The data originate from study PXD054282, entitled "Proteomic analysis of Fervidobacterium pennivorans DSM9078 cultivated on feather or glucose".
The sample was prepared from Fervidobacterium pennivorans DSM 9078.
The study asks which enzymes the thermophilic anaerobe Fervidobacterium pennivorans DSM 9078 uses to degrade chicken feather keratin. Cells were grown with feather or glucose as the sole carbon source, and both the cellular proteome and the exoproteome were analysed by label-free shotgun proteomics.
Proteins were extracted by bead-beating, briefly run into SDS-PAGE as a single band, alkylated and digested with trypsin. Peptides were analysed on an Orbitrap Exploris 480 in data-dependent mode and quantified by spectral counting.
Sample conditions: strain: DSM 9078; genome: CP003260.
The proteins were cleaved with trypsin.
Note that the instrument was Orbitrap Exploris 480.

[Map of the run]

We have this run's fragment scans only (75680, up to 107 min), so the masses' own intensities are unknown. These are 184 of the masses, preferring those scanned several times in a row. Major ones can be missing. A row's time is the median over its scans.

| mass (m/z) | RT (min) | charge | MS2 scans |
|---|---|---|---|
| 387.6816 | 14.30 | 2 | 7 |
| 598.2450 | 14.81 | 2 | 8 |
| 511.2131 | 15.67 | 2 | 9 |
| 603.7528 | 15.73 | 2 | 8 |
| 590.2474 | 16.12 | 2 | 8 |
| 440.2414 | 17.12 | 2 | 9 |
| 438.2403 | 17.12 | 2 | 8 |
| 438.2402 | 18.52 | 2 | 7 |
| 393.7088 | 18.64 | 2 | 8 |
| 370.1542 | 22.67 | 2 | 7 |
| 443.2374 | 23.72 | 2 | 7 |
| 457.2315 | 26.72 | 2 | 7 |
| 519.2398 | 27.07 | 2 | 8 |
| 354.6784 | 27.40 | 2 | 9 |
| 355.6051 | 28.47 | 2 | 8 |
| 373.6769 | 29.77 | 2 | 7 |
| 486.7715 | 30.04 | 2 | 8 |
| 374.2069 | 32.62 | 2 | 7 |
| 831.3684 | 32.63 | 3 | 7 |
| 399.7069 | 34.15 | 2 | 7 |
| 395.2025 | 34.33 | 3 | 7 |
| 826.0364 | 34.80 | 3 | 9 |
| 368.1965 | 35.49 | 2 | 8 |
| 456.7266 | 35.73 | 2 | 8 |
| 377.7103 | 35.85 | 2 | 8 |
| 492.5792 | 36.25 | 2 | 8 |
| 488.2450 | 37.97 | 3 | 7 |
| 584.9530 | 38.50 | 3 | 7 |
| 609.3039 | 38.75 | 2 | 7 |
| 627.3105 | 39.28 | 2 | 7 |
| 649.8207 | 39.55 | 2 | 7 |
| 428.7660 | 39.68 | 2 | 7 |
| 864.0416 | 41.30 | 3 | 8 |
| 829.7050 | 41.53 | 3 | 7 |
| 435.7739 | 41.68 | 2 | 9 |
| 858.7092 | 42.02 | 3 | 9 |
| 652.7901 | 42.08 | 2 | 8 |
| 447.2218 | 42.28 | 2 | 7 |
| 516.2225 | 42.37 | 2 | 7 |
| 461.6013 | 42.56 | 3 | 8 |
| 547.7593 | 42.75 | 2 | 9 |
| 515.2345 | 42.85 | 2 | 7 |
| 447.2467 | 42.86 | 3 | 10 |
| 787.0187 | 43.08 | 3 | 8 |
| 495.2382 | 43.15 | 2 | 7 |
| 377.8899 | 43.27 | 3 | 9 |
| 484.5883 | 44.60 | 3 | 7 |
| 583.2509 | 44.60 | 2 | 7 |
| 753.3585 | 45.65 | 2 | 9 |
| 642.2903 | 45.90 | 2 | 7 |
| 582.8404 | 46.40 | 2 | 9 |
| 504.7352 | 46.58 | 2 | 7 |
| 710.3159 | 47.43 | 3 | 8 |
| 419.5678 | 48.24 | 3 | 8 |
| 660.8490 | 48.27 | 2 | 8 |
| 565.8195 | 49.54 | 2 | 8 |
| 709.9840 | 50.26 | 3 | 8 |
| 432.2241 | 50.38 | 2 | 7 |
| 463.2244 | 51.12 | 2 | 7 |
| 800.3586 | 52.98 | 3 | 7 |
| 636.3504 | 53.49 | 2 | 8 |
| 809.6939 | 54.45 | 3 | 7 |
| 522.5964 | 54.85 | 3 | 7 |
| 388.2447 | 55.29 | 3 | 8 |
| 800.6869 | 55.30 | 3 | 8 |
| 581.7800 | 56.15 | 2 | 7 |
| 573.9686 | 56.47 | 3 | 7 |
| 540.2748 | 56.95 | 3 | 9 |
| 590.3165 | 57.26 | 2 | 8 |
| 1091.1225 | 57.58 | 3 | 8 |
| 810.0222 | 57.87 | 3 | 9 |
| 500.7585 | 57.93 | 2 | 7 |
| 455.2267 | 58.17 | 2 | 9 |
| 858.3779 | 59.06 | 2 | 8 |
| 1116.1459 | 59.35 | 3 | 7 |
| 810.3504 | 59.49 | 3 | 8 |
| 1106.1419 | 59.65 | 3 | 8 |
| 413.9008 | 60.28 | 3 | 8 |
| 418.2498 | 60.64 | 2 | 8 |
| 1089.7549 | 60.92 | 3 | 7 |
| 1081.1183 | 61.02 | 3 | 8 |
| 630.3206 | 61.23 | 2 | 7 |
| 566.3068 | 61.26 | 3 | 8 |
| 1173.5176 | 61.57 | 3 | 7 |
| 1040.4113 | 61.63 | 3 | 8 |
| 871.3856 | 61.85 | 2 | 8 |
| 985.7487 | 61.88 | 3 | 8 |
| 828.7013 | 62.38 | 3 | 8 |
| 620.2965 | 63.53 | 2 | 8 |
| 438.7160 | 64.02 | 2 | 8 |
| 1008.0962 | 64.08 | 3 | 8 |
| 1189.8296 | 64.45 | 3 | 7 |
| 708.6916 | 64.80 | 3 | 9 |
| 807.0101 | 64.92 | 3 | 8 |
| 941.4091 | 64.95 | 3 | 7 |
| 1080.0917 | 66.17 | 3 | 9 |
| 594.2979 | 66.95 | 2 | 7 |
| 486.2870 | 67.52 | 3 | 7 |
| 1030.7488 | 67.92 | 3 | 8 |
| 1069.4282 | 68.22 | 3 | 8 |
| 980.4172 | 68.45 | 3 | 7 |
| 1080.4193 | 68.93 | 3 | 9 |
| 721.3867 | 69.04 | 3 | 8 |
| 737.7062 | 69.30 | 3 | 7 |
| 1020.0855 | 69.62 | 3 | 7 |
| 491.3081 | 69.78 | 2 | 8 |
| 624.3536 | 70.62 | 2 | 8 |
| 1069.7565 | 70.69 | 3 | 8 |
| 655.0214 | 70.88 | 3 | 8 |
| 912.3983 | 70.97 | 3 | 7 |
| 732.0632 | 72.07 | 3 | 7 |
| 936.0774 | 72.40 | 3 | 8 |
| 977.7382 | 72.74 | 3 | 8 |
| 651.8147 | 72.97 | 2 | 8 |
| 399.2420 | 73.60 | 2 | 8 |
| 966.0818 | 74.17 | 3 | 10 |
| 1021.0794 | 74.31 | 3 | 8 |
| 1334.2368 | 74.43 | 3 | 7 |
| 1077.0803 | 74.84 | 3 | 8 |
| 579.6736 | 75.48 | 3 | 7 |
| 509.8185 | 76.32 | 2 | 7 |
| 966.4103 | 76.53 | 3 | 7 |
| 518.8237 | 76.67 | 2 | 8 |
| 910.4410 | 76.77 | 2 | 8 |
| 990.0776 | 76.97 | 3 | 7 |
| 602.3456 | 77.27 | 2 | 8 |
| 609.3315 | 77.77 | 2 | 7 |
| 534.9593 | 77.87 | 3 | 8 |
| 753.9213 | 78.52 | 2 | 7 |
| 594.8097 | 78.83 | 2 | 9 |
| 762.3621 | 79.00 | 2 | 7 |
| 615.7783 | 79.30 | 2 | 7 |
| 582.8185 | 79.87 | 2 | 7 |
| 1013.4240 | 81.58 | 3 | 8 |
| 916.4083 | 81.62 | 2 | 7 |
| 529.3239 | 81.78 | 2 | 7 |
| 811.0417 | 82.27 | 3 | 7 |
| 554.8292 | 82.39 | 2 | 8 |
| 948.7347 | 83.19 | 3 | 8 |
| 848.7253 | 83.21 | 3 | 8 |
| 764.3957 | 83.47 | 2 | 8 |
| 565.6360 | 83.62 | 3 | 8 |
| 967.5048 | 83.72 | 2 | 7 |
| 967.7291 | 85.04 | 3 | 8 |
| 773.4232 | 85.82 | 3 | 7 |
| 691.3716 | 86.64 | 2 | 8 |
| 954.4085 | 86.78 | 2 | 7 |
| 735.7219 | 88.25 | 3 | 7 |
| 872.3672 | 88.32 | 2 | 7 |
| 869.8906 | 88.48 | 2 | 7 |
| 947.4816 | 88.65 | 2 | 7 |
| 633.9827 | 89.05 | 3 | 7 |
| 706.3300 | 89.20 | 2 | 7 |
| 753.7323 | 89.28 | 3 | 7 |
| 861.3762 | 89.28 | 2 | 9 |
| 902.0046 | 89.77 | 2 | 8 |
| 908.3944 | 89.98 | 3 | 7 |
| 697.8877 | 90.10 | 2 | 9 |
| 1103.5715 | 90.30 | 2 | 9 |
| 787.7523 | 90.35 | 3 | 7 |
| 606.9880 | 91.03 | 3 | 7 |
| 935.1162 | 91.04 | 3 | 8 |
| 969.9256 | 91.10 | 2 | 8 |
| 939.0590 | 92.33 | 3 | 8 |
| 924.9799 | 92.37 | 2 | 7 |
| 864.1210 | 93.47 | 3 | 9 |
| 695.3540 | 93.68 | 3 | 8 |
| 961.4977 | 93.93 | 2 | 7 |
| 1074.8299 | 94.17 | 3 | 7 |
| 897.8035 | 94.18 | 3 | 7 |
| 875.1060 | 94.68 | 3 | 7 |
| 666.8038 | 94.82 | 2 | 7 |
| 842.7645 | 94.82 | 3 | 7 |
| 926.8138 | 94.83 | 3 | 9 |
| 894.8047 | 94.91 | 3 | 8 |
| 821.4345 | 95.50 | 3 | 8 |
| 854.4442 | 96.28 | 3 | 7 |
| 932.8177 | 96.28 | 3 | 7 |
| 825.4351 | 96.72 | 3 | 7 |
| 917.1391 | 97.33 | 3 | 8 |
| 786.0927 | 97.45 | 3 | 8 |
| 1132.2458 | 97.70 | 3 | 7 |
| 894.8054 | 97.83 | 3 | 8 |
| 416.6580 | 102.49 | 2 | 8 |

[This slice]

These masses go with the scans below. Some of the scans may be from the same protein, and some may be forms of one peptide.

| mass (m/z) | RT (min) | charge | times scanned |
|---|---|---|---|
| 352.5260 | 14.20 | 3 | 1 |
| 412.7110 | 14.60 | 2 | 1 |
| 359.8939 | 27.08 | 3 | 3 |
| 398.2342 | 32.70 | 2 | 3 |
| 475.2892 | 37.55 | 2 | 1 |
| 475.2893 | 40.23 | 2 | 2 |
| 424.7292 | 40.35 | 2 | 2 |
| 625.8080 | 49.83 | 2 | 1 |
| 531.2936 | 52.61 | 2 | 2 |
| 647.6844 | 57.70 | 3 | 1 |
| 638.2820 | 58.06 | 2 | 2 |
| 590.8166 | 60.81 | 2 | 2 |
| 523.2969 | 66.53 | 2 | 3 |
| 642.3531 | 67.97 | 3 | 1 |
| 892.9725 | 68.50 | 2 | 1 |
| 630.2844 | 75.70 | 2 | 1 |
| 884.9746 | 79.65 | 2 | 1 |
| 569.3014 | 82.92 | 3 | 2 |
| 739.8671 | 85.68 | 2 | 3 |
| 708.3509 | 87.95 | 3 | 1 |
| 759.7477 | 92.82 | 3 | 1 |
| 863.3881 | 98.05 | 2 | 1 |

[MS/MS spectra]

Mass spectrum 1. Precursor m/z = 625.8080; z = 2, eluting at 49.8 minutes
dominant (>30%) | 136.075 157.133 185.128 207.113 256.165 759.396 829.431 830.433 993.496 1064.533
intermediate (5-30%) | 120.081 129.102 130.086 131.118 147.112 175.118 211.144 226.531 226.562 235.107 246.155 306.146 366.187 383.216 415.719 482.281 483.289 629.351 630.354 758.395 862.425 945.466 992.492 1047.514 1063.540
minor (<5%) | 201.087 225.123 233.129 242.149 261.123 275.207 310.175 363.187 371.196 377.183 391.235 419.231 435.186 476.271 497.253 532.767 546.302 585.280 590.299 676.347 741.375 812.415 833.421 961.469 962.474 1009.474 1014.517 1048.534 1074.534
Fragment matches: 147.112 y1, 363.187 y3, 476.271 y4, 676.347 y6, 862.425 y7, 242.149 b2, 129.102 y1-H2O, 130.086 y1-NH3, 945.466 y8-CH4SO, 225.123 b2-NH3
Best match: LQM[Oxidation]WAEISEK (90%)
Protein: Indolepyruvate oxidoreductase subunit IorA (Ferpe_0303, H9UAA1)

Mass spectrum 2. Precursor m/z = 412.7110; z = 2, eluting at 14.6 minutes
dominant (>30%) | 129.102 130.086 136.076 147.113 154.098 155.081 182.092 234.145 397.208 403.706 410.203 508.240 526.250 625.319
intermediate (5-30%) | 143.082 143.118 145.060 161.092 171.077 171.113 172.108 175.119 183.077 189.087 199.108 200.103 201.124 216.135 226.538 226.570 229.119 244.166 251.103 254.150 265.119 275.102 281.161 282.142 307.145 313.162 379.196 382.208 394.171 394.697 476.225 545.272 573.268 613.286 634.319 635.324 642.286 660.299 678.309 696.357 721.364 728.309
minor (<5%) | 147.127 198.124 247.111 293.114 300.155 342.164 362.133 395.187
Fragment matches: 147.113 y1, 234.145 y2, 397.208 y3, 526.250 y4, 625.319 y5, 313.162 y5++, 696.357 y6, 200.103 b2, 678.309 b6, 129.102 y1-H2O, 130.086 y1-NH3, 216.135 y2-H2O, 379.196 y3-H2O, 508.240 y4-H2O, 182.092 b2-H2O, 183.077 b2-NH3, 281.161 b3-H2O, 282.142 b3-NH3, 410.203 b4-H2O, 573.268 b5-H2O, 660.299 b6-H2O, 172.108 a2, 403.706 prec-H2O++, 143.118 int AV-CO, 171.113 int AV, 201.124 int VE-CO, 229.119 int VE, 251.103 int YS, 265.119 int EY-CO, 275.102 int EY-H2O, 293.114 int EY, 300.155 int AVE, 136.076 immonium Y
Best match: QAVEYSK (99%)
Protein: Indolepyruvate oxidoreductase subunit IorA (Ferpe_0303, H9UAA1)

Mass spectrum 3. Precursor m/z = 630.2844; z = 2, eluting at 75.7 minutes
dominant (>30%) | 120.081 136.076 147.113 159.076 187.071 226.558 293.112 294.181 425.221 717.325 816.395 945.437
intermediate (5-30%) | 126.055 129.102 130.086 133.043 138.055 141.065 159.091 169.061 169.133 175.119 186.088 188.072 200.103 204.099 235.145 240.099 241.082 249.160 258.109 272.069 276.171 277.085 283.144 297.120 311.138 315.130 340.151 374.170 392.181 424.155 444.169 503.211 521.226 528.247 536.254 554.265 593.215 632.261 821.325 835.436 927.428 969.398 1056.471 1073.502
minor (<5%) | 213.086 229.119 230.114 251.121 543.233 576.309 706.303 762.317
Fragment matches: 147.113 y1, 294.181 y2, 425.221 y3, 554.265 y4, 717.325 y5, 816.395 y6, 945.437 y7, 1073.502 y8, 187.071 b2, 315.130 b3, 444.169 b4, 706.303 b6, 129.102 y1-H2O, 130.086 y1-NH3, 276.171 y2-H2O, 536.254 y4-H2O, 927.428 y7-H2O, 1056.471 y8-NH3, 528.247 y8-H2O++, 169.061 b2-H2O, 297.120 b3-H2O, 159.076 a2, 200.103 int AQ, 229.119 int EV, 230.114 int QE-CO, 240.099 int QE-H2O, 258.109 int QE, 293.112 int YE, 374.170 int EVY-H2O, 392.181 int EVY, 424.155 int YEM, 521.226 int EVYE, 120.081 immonium F, 136.076 immonium Y
Best match: DAQEVYEMFK (99%)
Protein: Indolepyruvate oxidoreductase subunit IorA (Ferpe_0303, H9UAA1)

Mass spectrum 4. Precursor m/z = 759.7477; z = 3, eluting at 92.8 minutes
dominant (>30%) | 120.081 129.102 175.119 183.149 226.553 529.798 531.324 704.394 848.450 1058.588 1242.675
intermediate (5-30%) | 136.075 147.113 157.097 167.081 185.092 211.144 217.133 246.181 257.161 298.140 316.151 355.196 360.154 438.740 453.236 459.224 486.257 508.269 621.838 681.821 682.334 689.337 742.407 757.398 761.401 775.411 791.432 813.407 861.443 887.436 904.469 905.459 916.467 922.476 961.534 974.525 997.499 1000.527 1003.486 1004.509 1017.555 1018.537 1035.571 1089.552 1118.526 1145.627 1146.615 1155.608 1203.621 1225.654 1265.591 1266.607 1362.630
Fragment matches: 147.113 y1, 246.181 y2, 508.269 y4, 704.394 y6, 791.432 y7, 848.450 y8, 961.534 y9, 1058.588 y10, 529.798 y10++, 1145.627 y11, 1242.675 y12, 621.838 y12++, 257.161 b2, 775.411 b7, 922.476 b8, 1035.571 b9, 129.102 y1-H2O, 1225.654 y12-NH3, 120.081 b2-H2O++, 757.398 b7-H2O, 905.459 b8-NH3, 453.236 b8-NH3++, 1017.555 b9-H2O, 1018.537 b9-NH3, 157.097 int PS-CO, 167.081 int PS-H2O, 183.149 int IP-CO, 185.092 int PS, 211.144 int IP, 355.196 int SPLG, 459.224 int PVFD
Best match: QKVNFGTFIPSPLGSPVFDVK (99%)
Protein: Indolepyruvate oxidoreductase subunit IorA (Ferpe_0303, H9UAA1)

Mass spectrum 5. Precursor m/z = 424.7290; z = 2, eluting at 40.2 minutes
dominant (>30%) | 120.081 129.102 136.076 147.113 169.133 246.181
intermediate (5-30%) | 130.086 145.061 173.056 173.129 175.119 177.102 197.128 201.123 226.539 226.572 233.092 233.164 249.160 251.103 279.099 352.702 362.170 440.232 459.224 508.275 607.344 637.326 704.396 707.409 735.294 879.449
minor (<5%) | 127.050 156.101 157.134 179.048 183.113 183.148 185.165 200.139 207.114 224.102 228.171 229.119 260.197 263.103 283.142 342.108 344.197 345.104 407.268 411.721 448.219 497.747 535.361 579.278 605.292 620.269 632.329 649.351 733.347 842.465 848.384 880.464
Relative to scan 4, this peptide measures about 1428.78 Da lighter. Shared peaks include scan 4's y1, y2, y4 and y6.
Fragment matches: 147.113 y1, 246.181 y2, 508.275 y4, 607.344 y5, 704.396 y6, 352.702 y6++, 145.061 b2, 129.102 y1-H2O, 130.086 y1-NH3, 228.171 y2-H2O, 127.050 b2-H2O, 224.102 b3-H2O, 344.197 int PVF, 362.170 int VFD, 459.224 int PVFD, 120.081 immonium F
Best match: GSPVFDVK (99%)
Protein: Indolepyruvate oxidoreductase subunit IorA (Ferpe_0303, H9UAA1)

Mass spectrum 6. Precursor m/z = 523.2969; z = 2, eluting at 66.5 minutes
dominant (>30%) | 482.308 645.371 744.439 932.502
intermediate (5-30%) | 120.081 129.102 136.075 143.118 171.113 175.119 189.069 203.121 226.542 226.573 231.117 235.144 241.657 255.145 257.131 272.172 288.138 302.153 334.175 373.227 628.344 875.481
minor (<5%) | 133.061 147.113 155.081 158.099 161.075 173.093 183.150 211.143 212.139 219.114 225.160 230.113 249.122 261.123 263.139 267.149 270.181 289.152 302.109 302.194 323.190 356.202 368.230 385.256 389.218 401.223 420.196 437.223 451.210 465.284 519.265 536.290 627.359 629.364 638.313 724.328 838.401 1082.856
Fragment matches: 175.119 y1, 272.172 y2, 385.256 y3, 482.308 y4, 241.657 y4++, 645.371 y5, 323.190 y5++, 744.439 y6, 875.481 y7, 932.502 y8, 171.113 b2, 302.153 b3, 401.223 b4, 255.145 y2-NH3, 368.230 y3-NH3, 465.284 y4-NH3, 628.344 y5-NH3, 143.118 a2, 373.227 a4, 161.075 int GM-CO, 183.150 int PL-CO, 189.069 int GM, 203.121 int MV-CO, 211.143 int PL, 231.117 int MV, 235.144 int VY-CO, 261.123 int YP, 263.139 int VY, 288.138 int GMV, 136.075 immonium Y
Best match: LGMVYPLPR (99%)
Protein: Indolepyruvate oxidoreductase subunit IorA (Ferpe_0303, H9UAA1)

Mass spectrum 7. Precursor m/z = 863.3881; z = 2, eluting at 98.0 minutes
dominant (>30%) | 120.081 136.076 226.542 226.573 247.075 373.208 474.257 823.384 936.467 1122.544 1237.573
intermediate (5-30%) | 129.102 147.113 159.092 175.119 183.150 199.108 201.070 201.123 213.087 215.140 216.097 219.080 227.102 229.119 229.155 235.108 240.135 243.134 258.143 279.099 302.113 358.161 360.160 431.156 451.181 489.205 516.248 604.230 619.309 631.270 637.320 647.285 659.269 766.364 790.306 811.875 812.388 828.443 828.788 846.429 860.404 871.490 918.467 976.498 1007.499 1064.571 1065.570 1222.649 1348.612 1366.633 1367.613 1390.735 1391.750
Fragment matches: 147.113 y1, 373.208 y3, 474.257 y4, 637.320 y5, 766.364 y6, 823.384 y7, 936.467 y8, 1122.544 y9, 1237.573 y10, 247.075 b2, 360.160 b3, 489.205 b4, 604.230 b5, 790.306 b6, 129.102 y1-H2O, 258.143 y2-H2O, 619.309 y5-H2O, 918.467 y8-H2O, 1348.612 y11-H2O, 219.080 a2, 199.108 int TP, 201.123 int DL-CO, 215.140 int LE-CO, 227.102 int PE, 229.119 int DL, 243.134 int LE, 302.113 int DW, 358.161 int DLE, 431.156 int EDW, 451.181 int GEYT, 136.076 immonium Y, 159.092 immonium W
Best match: MDLEDWIGEYTPEK (99%)
Protein: Indolepyruvate oxidoreductase subunit IorA (Ferpe_0303, H9UAA1)

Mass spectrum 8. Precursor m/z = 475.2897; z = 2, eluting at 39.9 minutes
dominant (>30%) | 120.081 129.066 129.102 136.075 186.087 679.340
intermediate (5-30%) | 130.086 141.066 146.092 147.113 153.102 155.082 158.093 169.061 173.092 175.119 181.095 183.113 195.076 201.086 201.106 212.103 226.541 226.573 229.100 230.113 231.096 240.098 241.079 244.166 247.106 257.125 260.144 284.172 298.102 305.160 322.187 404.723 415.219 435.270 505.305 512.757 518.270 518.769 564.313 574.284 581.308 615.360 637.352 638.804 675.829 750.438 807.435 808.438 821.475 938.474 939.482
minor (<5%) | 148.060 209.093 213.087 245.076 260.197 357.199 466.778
Fragment matches: 147.113 y1, 260.197 y2, 637.352 y5, 750.438 y6, 821.475 y7, 129.102 y1-H2O, 130.086 y1-NH3, 260.144 y4-NH3++, 183.113 b2-NH3, 466.778 prec-NH3++, 120.081 immonium F
Best match: KAITEFLK (90%)
Protein: Indolepyruvate oxidoreductase subunit IorA (Ferpe_0303, H9UAA1)

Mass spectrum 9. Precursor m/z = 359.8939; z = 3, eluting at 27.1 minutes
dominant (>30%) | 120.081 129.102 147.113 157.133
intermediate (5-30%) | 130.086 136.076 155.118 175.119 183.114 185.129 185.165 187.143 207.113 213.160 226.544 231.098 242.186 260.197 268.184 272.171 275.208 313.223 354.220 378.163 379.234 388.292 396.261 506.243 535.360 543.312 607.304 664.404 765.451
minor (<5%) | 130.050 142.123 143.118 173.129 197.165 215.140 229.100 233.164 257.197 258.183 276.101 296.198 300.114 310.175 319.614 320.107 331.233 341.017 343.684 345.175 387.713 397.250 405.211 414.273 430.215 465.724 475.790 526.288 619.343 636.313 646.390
Compared with scan 8, this peptide measures about 128.10 Da heavier. The peaks in common include scan 8's y1. Shifted by that mass: scan 8's y2 to 388.292 (y3 here), y5 to 765.451 (y6 here).
Fragment matches: 147.113 y1, 275.208 y2, 388.292 y3, 535.360 y4, 268.184 y4++, 664.404 y5, 765.451 y6, 313.223 b3, 414.273 b4, 543.312 b5, 129.102 y1-H2O, 130.086 y1-NH3, 257.197 y2-H2O, 258.183 y2-NH3, 646.390 y5-H2O, 183.114 b2-NH3, 296.198 b3-NH3, 396.261 b4-H2O, 526.288 b5-NH3, 354.220 prec-NH3+++, 157.133 int AI-CO, 185.129 int AI, 187.143 int IT-CO, 215.140 int IT, 231.098 int TE, 242.186 int LK, 120.081 immonium F
Best match: KAITEFLKK (99%)
Protein: Indolepyruvate oxidoreductase subunit IorA (Ferpe_0303, H9UAA1)

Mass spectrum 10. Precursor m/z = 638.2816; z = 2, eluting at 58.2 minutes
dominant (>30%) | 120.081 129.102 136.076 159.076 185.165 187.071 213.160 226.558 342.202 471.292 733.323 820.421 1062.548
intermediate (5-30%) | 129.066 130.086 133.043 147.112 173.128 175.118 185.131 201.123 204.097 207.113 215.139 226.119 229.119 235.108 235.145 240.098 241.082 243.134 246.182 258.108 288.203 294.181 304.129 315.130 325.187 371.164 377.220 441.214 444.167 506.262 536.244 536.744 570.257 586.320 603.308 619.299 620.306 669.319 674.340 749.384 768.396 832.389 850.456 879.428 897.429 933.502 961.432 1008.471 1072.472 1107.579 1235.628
Relative to scan 3, this peptide measures about 15.99 Da heavier. Shared peaks include scan 3's b2, b3, b4, y1 and y2. Moved by the same mass: that scan's y3 to 441.214, y4 to 570.257, y5 to 733.323, y6 to 832.389, y7 to 961.432.
Fragment matches: 147.112 y1, 294.181 y2, 441.214 y3, 570.257 y4, 733.323 y5, 832.389 y6, 961.432 y7, 187.071 b2, 315.130 b3, 444.167 b4, 129.102 y1-H2O, 130.086 y1-NH3, 377.220 y3-CH4SO, 506.262 y4-CH4SO, 669.319 y5-CH4SO, 768.396 y6-CH4SO, 897.429 y7-CH4SO, 1072.472 y8-NH3, 536.244 y8-H2O++, 536.744 y8-NH3++, 159.076 a2, 120.081 immonium F, 136.076 immonium Y
Best match: DAQEVYEM[Oxidation]FK (99%)
Protein: Indolepyruvate oxidoreductase subunit IorA (Ferpe_0303, H9UAA1)
Likely co-fragmented peptide: IVELAYDPQVK (2+), giving 213.160 b2, 246.182 y2, 342.202 b3, 471.292 y4, 586.320 y5, 749.384 y6, 820.421 y7, 933.502 y8, 1062.548 y9

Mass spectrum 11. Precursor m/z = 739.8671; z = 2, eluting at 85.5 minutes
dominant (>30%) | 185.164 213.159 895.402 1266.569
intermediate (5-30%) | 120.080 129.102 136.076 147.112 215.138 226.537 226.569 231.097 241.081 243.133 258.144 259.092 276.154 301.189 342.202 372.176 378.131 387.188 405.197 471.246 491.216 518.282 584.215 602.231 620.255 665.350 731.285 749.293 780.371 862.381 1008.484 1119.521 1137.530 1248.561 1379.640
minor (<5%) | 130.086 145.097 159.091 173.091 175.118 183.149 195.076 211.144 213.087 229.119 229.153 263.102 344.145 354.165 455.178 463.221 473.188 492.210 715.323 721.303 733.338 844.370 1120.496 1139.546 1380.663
Fragment matches: 147.112 y1, 276.154 y2, 405.197 y3, 518.282 y4, 665.350 y5, 780.371 y6, 895.402 y7, 1008.484 y8, 1137.530 y9, 1266.569 y10, 1379.640 y11, 213.159 b2, 342.202 b3, 471.246 b4, 129.102 y1-H2O, 130.086 y1-NH3, 258.144 y2-H2O, 387.188 y3-H2O, 1119.521 y9-H2O, 1120.496 y9-NH3, 1248.561 y10-H2O, 185.164 a2, 215.138 int LE-CO, 229.119 int LD, 231.097 int EE-CO, 241.081 int EE-H2O, 243.133 int LE, 259.092 int EE, 263.102 int DF, 344.145 int LDD, 354.165 int LEE-H2O, 372.176 int LEE, 378.131 int DDF, 473.188 int ELDD, 491.216 int LDDF, 120.080 immonium F
Best match: VLEELDDFIEEK (99%)
Protein: Indolepyruvate oxidoreductase subunit IorA (Ferpe_0303, H9UAA1)

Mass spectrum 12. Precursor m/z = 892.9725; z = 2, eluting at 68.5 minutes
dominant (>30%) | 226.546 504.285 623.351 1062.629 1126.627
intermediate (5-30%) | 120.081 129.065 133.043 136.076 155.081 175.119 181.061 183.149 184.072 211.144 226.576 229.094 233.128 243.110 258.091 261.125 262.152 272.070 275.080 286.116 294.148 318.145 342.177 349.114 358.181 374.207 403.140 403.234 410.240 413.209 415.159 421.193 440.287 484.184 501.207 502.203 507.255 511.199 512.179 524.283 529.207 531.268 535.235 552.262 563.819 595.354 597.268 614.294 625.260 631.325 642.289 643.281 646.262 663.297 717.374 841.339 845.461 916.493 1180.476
Fragment matches: 294.148 y2, 504.285 y4, 845.461 y7, 916.493 y8, 1126.627 y10, 563.819 y10++, 229.094 b2, 286.116 b3, 440.287 y4-CH4SO, 1062.629 y10-CH4SO, 529.207 b5-NH3, 642.289 b6-NH3, 318.145 int GPY, 342.177 int QNV, 358.181 int PIM[Oxidation], 374.207 int PYI, 410.240 int PIAQ, 524.283 int PIAQN, 623.351 int PIAQNV, 136.076 immonium Y
Best match: NNGPYIPIAQNVPIM[Oxidation]K (90%)
Protein: Indolepyruvate oxidoreductase subunit IorA (Ferpe_0303, H9UAA1)

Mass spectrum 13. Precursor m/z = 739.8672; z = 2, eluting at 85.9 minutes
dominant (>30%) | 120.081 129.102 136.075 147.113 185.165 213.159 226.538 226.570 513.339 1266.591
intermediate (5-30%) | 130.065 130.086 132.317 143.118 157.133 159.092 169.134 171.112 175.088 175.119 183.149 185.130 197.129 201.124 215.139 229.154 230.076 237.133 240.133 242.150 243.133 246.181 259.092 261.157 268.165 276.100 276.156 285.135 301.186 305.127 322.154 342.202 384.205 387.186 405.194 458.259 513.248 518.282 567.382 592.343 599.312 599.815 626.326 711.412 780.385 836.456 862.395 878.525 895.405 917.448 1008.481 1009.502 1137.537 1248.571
The same precursor as scan 11 and at about the same time. Recurring here: that scan's y2, y3, y4, y6, y7, y8, y9 and y10.
Fragment matches: 147.113 y1, 276.156 y2, 405.194 y3, 518.282 y4, 780.385 y6, 895.405 y7, 1008.481 y8, 1137.537 y9, 1266.591 y10, 213.159 b2, 342.202 b3, 129.102 y1-H2O, 130.086 y1-NH3, 387.186 y3-H2O, 1248.571 y10-H2O, 185.165 a2, 120.081 immonium F
Best match: VLEELDDFIEEK (99%)
Protein: Indolepyruvate oxidoreductase subunit IorA (Ferpe_0303, H9UAA1)

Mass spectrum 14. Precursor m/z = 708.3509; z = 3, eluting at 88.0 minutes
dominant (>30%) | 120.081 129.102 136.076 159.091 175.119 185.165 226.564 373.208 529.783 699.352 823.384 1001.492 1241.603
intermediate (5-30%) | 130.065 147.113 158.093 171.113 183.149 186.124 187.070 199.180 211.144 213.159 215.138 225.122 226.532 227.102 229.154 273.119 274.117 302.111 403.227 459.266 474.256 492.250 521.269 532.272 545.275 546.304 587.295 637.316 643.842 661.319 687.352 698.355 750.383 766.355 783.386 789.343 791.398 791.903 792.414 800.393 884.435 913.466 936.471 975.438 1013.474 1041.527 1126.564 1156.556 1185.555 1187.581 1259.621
Relative to scan 7, this peptide measures about 397.27 Da heavier. Recurring here: scan 7's y1, y3, y4, y5, y6, y7 and y8. Moved by the same mass: scan 7's b5 to 1001.492 (b9 here), b6 to 1187.581 (b10 here).
Fragment matches: 147.113 y1, 373.208 y3, 474.256 y4, 637.316 y5, 766.355 y6, 823.384 y7, 936.471 y8, 213.159 b2, 1001.492 b9, 1187.581 b10, 129.102 y1-H2O, 789.343 y13-NH3++, 492.250 b9-H2O++, 185.165 a2, 136.076 immonium Y, 159.091 immonium W
Best match: IVGKMDLEDWIGEYTPEK (99%)
Protein: Indolepyruvate oxidoreductase subunit IorA (Ferpe_0303, H9UAA1)

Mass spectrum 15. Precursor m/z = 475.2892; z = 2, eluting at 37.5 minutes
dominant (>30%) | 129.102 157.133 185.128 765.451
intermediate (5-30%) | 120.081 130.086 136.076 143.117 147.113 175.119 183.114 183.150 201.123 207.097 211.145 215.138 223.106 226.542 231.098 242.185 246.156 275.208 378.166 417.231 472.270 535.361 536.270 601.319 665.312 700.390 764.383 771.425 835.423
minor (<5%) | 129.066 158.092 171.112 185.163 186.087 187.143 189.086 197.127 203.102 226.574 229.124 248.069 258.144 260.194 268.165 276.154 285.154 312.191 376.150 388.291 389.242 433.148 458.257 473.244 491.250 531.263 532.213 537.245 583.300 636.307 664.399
Against scan 9, the neutral mass is about 128.10 Da lighter. Shared peaks include that scan's y1, y2, y3, y4, y5 and y6. Moved by the same mass: scan 9's b3 to 185.128 (b2 here).
Fragment matches: 147.113 y1, 275.208 y2, 388.291 y3, 535.361 y4, 664.399 y5, 765.451 y6, 185.128 b2, 129.102 y1-H2O, 130.086 y1-NH3, 268.165 b3-H2O, 157.133 a2, 378.166 int TEF, 491.250 int ITEF, 120.081 immonium F
Best match: AITEFLKK (99%)
Protein: Indolepyruvate oxidoreductase subunit IorA (Ferpe_0303, H9UAA1)

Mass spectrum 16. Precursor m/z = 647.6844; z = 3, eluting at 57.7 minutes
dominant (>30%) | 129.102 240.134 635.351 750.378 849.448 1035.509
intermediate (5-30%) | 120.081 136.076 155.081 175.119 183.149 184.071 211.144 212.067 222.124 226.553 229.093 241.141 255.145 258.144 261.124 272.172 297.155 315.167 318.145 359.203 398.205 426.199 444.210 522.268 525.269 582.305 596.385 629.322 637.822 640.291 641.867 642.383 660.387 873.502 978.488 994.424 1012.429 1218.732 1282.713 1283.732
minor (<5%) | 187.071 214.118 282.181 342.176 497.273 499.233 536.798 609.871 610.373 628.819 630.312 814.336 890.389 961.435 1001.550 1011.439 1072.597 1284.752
Against scan 12, the neutral mass is about 156.10 Da heavier. The peaks in common include that scan's b2. Moved by the same mass, divided by the ion's charge: scan 12's y4 to 660.387 (y5 here), y7 to 1001.550 (y8 here), y8 to 1072.597 (y9 here), y10 to 1282.713 (y11 here), y10++ to 641.867 (y11++ here).
Fragment matches: 175.119 y1, 660.387 y5, 873.502 y7, 1001.550 y8, 1072.597 y9, 536.798 y9++, 1282.713 y11, 641.867 y11++, 229.093 b2, 596.385 y5-CH4SO, 1218.732 y11-CH4SO, 609.871 y11-CH4SO++, 212.067 b2-NH3, 136.076 immonium Y, 610.373 y11-CH4SO++ M+1
Best match: NNGPYIPIAQNVPIM[Oxidation]KR (90%)
Protein: Indolepyruvate oxidoreductase subunit IorA (Ferpe_0303, H9UAA1)

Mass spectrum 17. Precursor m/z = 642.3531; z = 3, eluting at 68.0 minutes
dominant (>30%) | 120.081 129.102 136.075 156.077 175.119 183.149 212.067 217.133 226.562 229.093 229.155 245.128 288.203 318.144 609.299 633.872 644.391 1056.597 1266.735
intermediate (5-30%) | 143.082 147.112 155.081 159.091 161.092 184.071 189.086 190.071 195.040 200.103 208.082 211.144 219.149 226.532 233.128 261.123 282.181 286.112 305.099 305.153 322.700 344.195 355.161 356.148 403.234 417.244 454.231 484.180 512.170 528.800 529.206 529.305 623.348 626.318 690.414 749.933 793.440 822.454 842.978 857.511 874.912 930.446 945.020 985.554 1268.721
Compared with scan 16, the neutral mass is about 15.99 Da lighter. Recurring here: that scan's b2 and y1. Shifted by that mass, divided by the ion's charge: that scan's y5 to 644.391, y7 to 857.511, y8 to 985.554, y9 to 1056.597, y9++ to 528.800.
Fragment matches: 175.119 y1, 644.391 y5, 322.700 y5++, 857.511 y7, 985.554 y8, 1056.597 y9, 528.800 y9++, 1266.735 y11, 633.872 y11++, 690.414 y12++, 229.093 b2, 286.112 b3, 212.067 b2-NH3, 529.206 b5-NH3, 282.181 int PIA, 318.144 int GPY, 623.348 int PIAQNV, 136.075 immonium Y, 529.305 y9++ M+1
Best match: NNGPYIPIAQNVPIMKR (99%)
Protein: Indolepyruvate oxidoreductase subunit IorA (Ferpe_0303, H9UAA1)

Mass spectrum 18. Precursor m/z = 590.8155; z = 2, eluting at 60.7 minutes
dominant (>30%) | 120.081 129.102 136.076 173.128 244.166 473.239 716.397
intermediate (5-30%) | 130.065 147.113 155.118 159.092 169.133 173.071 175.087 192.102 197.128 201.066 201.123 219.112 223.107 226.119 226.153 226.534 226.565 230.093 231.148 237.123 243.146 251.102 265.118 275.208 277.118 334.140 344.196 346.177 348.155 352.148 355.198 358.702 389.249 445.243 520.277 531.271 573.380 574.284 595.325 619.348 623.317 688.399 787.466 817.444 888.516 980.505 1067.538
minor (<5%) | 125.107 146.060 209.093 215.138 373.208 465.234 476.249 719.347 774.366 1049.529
Fragment matches: 147.113 y1, 244.166 y2, 373.208 y3, 520.277 y4, 619.348 y5, 716.397 y6, 358.702 y6++, 817.444 y7, 980.505 y8, 1067.538 y9, 201.123 b2, 465.234 b4, 129.102 y1-H2O, 226.153 y2-H2O, 355.198 y3-H2O, 1049.529 y9-H2O, 346.177 b3-H2O, 173.128 a2, 169.133 int PV-CO, 197.128 int PV, 223.107 int SY-CO, 237.123 int YT-CO, 251.102 int SY, 265.118 int YT, 277.118 int FE, 334.140 int SYT-H2O, 344.196 int PVF, 352.148 int SYT, 445.243 int TPVF, 473.239 int PVFE, 120.081 immonium F, 136.076 immonium Y
Best match: LSYTPVFEPK (99%)
Protein: Indolepyruvate oxidoreductase subunit IorA (Ferpe_0303, H9UAA1)

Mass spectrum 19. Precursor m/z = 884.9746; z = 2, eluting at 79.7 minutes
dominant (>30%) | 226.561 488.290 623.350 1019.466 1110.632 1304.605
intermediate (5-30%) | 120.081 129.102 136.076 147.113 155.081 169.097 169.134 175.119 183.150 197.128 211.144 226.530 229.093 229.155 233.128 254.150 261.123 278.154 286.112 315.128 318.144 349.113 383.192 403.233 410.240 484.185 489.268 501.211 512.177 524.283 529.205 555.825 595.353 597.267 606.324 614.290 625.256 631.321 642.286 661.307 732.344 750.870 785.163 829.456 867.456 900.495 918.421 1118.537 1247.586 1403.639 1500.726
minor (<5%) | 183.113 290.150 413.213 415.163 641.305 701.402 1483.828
Relative to scan 12, the neutral mass is about 16.00 Da lighter. Recurring here: that scan's b2 and b3. Shifted by that mass: that scan's y2 to 278.154, y4 to 488.290, y7 to 829.456, y8 to 900.495, y10 to 1110.632.
Fragment matches: 147.113 y1, 278.154 y2, 488.290 y4, 701.402 y6, 829.456 y7, 900.495 y8, 1110.632 y10, 555.825 y10++, 1483.828 y13, 229.093 b2, 286.112 b3, 129.102 y1-H2O, 261.123 y2-NH3, 529.205 b5-NH3, 641.305 b6-H2O, 642.286 b6-NH3, 318.144 int GPY, 410.240 int PIAQ, 413.213 int AQNV, 524.283 int PIAQN, 623.350 int PIAQNV, 136.076 immonium Y
Best match: NNGPYIPIAQNVPIMK (99%)
Protein: Indolepyruvate oxidoreductase subunit IorA (Ferpe_0303, H9UAA1)

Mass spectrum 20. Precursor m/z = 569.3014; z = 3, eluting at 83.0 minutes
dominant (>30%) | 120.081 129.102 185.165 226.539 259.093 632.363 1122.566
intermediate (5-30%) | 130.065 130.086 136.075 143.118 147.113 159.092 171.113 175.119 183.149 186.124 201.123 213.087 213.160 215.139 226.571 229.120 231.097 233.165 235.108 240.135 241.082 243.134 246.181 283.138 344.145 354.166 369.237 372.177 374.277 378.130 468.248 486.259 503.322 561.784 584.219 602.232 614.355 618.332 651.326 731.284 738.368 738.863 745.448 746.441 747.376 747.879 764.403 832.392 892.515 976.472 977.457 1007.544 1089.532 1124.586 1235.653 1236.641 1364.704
Compared with scan 13, the neutral mass is about 227.16 Da heavier. The peaks in common include scan 13's b2 and y1. Moved by the same mass: scan 13's y2 to 503.322 (y4 here), y3 to 632.363 (y5 here), y4 to 745.448 (y6 here), y6 to 1007.544 (y8 here), y7 to 1122.566 (y9 here).
Fragment matches: 147.113 y1, 246.181 y2, 374.277 y3, 503.322 y4, 632.363 y5, 745.448 y6, 892.515 y7, 1007.544 y8, 1122.566 y9, 561.784 y9++, 1235.653 y10, 618.332 y10++, 1364.704 y11, 747.376 y12++, 213.160 b2, 129.102 y1-H2O, 130.086 y1-NH3, 614.355 y5-H2O, 738.368 y12-H2O++, 738.863 y12-NH3++, 185.165 a2, 201.123 int LD-CO, 215.139 int LE-CO, 229.120 int LD, 231.097 int EE-CO, 241.082 int EE-H2O, 243.134 int LE, 259.093 int EE, 344.145 int LDD, 354.166 int LEE-H2O, 372.177 int LEE, 378.130 int DDF, 486.259 int EEKV, 120.081 immonium F, 747.879 y12++ M+1
Best match: VLEELDDFIEEKVK (99%)
Protein: Indolepyruvate oxidoreductase subunit IorA (Ferpe_0303, H9UAA1)

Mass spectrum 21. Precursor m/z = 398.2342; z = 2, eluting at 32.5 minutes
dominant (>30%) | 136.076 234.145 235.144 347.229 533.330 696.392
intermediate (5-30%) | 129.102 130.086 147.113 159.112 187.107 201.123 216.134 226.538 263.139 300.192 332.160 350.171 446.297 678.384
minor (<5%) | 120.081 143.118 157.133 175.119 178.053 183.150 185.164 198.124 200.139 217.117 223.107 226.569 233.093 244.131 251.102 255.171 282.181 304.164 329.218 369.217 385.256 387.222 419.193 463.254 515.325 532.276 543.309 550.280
Fragment matches: 147.113 y1, 234.145 y2, 347.229 y3, 446.297 y4, 533.330 y5, 696.392 y6, 263.139 b2, 350.171 b3, 129.102 y1-H2O, 130.086 y1-NH3, 216.134 y2-H2O, 217.117 y2-NH3, 329.218 y3-H2O, 678.384 y6-H2O, 332.160 b3-H2O, 235.144 a2, 159.112 int SV-CO, 187.107 int SV, 201.123 int LS, 223.107 int YS-CO, 233.093 int YS-H2O, 251.102 int YS, 282.181 int SVL-H2O, 300.192 int SVL, 387.222 int SVLS, 463.254 int YSVL, 136.076 immonium Y
Best match: VYSVLSK (99%)
Protein: Indolepyruvate oxidoreductase subunit IorA (Ferpe_0303, H9UAA1)

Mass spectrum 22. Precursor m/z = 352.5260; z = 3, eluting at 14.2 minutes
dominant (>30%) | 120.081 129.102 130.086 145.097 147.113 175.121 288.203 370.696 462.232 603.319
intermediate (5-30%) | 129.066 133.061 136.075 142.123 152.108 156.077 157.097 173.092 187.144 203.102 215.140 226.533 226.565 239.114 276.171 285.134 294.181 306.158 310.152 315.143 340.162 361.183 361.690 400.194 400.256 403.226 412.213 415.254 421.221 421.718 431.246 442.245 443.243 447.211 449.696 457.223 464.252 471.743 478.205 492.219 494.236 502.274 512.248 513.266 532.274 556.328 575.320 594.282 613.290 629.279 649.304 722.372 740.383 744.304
Fragment matches: 147.113 y1, 294.181 y2, 431.246 y3, 502.274 y4, 603.319 y5, 740.383 y6, 370.696 y6++, 421.221 y7++, 471.743 y8++, 215.140 b2, 129.102 y1-H2O, 130.086 y1-NH3, 276.171 y2-H2O, 722.372 y6-H2O, 361.690 y6-H2O++, 412.213 y7-H2O++, 187.144 a2, 310.152 int HTA, 340.162 int TTH, 447.211 int HTAH, 120.081 immonium F
Best match: LTTHTAHFK (99%)
Protein: Indolepyruvate oxidoreductase subunit IorA (Ferpe_0303, H9UAA1)

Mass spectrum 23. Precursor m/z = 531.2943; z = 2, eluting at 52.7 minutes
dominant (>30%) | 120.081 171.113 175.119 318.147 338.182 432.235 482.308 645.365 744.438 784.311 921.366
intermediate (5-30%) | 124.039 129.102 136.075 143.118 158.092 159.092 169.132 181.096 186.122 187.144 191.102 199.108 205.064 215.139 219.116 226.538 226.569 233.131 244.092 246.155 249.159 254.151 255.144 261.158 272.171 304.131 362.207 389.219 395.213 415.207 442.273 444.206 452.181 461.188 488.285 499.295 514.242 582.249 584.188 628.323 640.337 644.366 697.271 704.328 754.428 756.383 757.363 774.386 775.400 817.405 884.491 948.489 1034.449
Relative to scan 6, this peptide measures about 15.99 Da heavier. Recurring here: scan 6's b2, y1, y2, y4, y5 and y6. Shifted by that mass: that scan's b3 to 318.147, y8 to 948.489.
Fragment matches: 175.119 y1, 272.171 y2, 482.308 y4, 645.365 y5, 744.438 y6, 948.489 y8, 171.113 b2, 318.147 b3, 158.092 y1-NH3, 255.144 y2-NH3, 254.151 b3-CH4SO, 143.118 a2, 499.295 prec-CH4SO++, 304.131 int GM[Oxidation]V, 136.075 immonium Y
Best match: LGM[Oxidation]VYPLPR (99%)
Protein: Indolepyruvate oxidoreductase subunit IorA (Ferpe_0303, H9UAA1)
Likely co-fragmented peptide: M[Oxidation]LKEEGIENVWAR (3+), giving 246.155 y2, 389.219 b3, 432.235 y3, 704.328 b6, 774.386 y6, 817.405 b7

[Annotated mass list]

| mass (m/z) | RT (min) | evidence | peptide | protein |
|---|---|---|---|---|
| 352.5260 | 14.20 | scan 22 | LTTHTAHFK | Indolepyruvate oxidoreductase subunit IorA (H9UAA1) |
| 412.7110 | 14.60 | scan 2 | QAVEYSK | Indolepyruvate oxidoreductase subunit IorA (H9UAA1) |
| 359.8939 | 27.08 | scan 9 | KAITEFLKK | Indolepyruvate oxidoreductase subunit IorA (H9UAA1) |
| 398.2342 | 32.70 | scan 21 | VYSVLSK | Indolepyruvate oxidoreductase subunit IorA (H9UAA1) |
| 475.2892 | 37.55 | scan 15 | AITEFLKK | Indolepyruvate oxidoreductase subunit IorA (H9UAA1) |
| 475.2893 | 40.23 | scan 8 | KAITEFLK | Indolepyruvate oxidoreductase subunit IorA (H9UAA1) |
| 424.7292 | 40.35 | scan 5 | GSPVFDVK | Indolepyruvate oxidoreductase subunit IorA (H9UAA1) |
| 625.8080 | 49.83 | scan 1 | LQM[Oxidation]WAEISEK | Indolepyruvate oxidoreductase subunit IorA (H9UAA1) |
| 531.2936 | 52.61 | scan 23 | LGM[Oxidation]VYPLPR | Indolepyruvate oxidoreductase subunit IorA (H9UAA1) |
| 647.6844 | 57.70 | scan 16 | NNGPYIPIAQNVPIM[Oxidation]KR | Indolepyruvate oxidoreductase subunit IorA (H9UAA1) |
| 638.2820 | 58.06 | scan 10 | DAQEVYEM[Oxidation]FK | Indolepyruvate oxidoreductase subunit IorA (H9UAA1) |
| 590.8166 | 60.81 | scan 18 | LSYTPVFEPK | Indolepyruvate oxidoreductase subunit IorA (H9UAA1) |
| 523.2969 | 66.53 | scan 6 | LGMVYPLPR | Indolepyruvate oxidoreductase subunit IorA (H9UAA1) |
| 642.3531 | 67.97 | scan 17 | NNGPYIPIAQNVPIMKR | Indolepyruvate oxidoreductase subunit IorA (H9UAA1) |
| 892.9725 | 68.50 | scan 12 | NNGPYIPIAQNVPIM[Oxidation]K | Indolepyruvate oxidoreductase subunit IorA (H9UAA1) |
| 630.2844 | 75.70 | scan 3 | DAQEVYEMFK | Indolepyruvate oxidoreductase subunit IorA (H9UAA1) |
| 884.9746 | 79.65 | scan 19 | NNGPYIPIAQNVPIMK | Indolepyruvate oxidoreductase subunit IorA (H9UAA1) |
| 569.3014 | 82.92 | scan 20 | VLEELDDFIEEKVK | Indolepyruvate oxidoreductase subunit IorA (H9UAA1) |
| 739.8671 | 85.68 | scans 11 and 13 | VLEELDDFIEEK | Indolepyruvate oxidoreductase subunit IorA (H9UAA1) |
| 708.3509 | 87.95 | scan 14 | IVGKMDLEDWIGEYTPEK | Indolepyruvate oxidoreductase subunit IorA (H9UAA1) |
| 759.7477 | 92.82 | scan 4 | QKVNFGTFIPSPLGSPVFDVK | Indolepyruvate oxidoreductase subunit IorA (H9UAA1) |
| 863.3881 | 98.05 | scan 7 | MDLEDWIGEYTPEK | Indolepyruvate oxidoreductase subunit IorA (H9UAA1) |

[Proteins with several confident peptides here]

- Scans 1, 2, 3, 4, 5, 6, 7, 8, 9, 10, 11, 12, 13, 14, 15, 16, 17, 18, 19, 20, 21, 22 and 23: 18 peptides of Indolepyruvate oxidoreductase subunit IorA (Ferpe_0303, H9UAA1). These scans cover residues 139-165, 175-221, 227-236, 275-292, 298-311 and 323-347 of its 617 residues.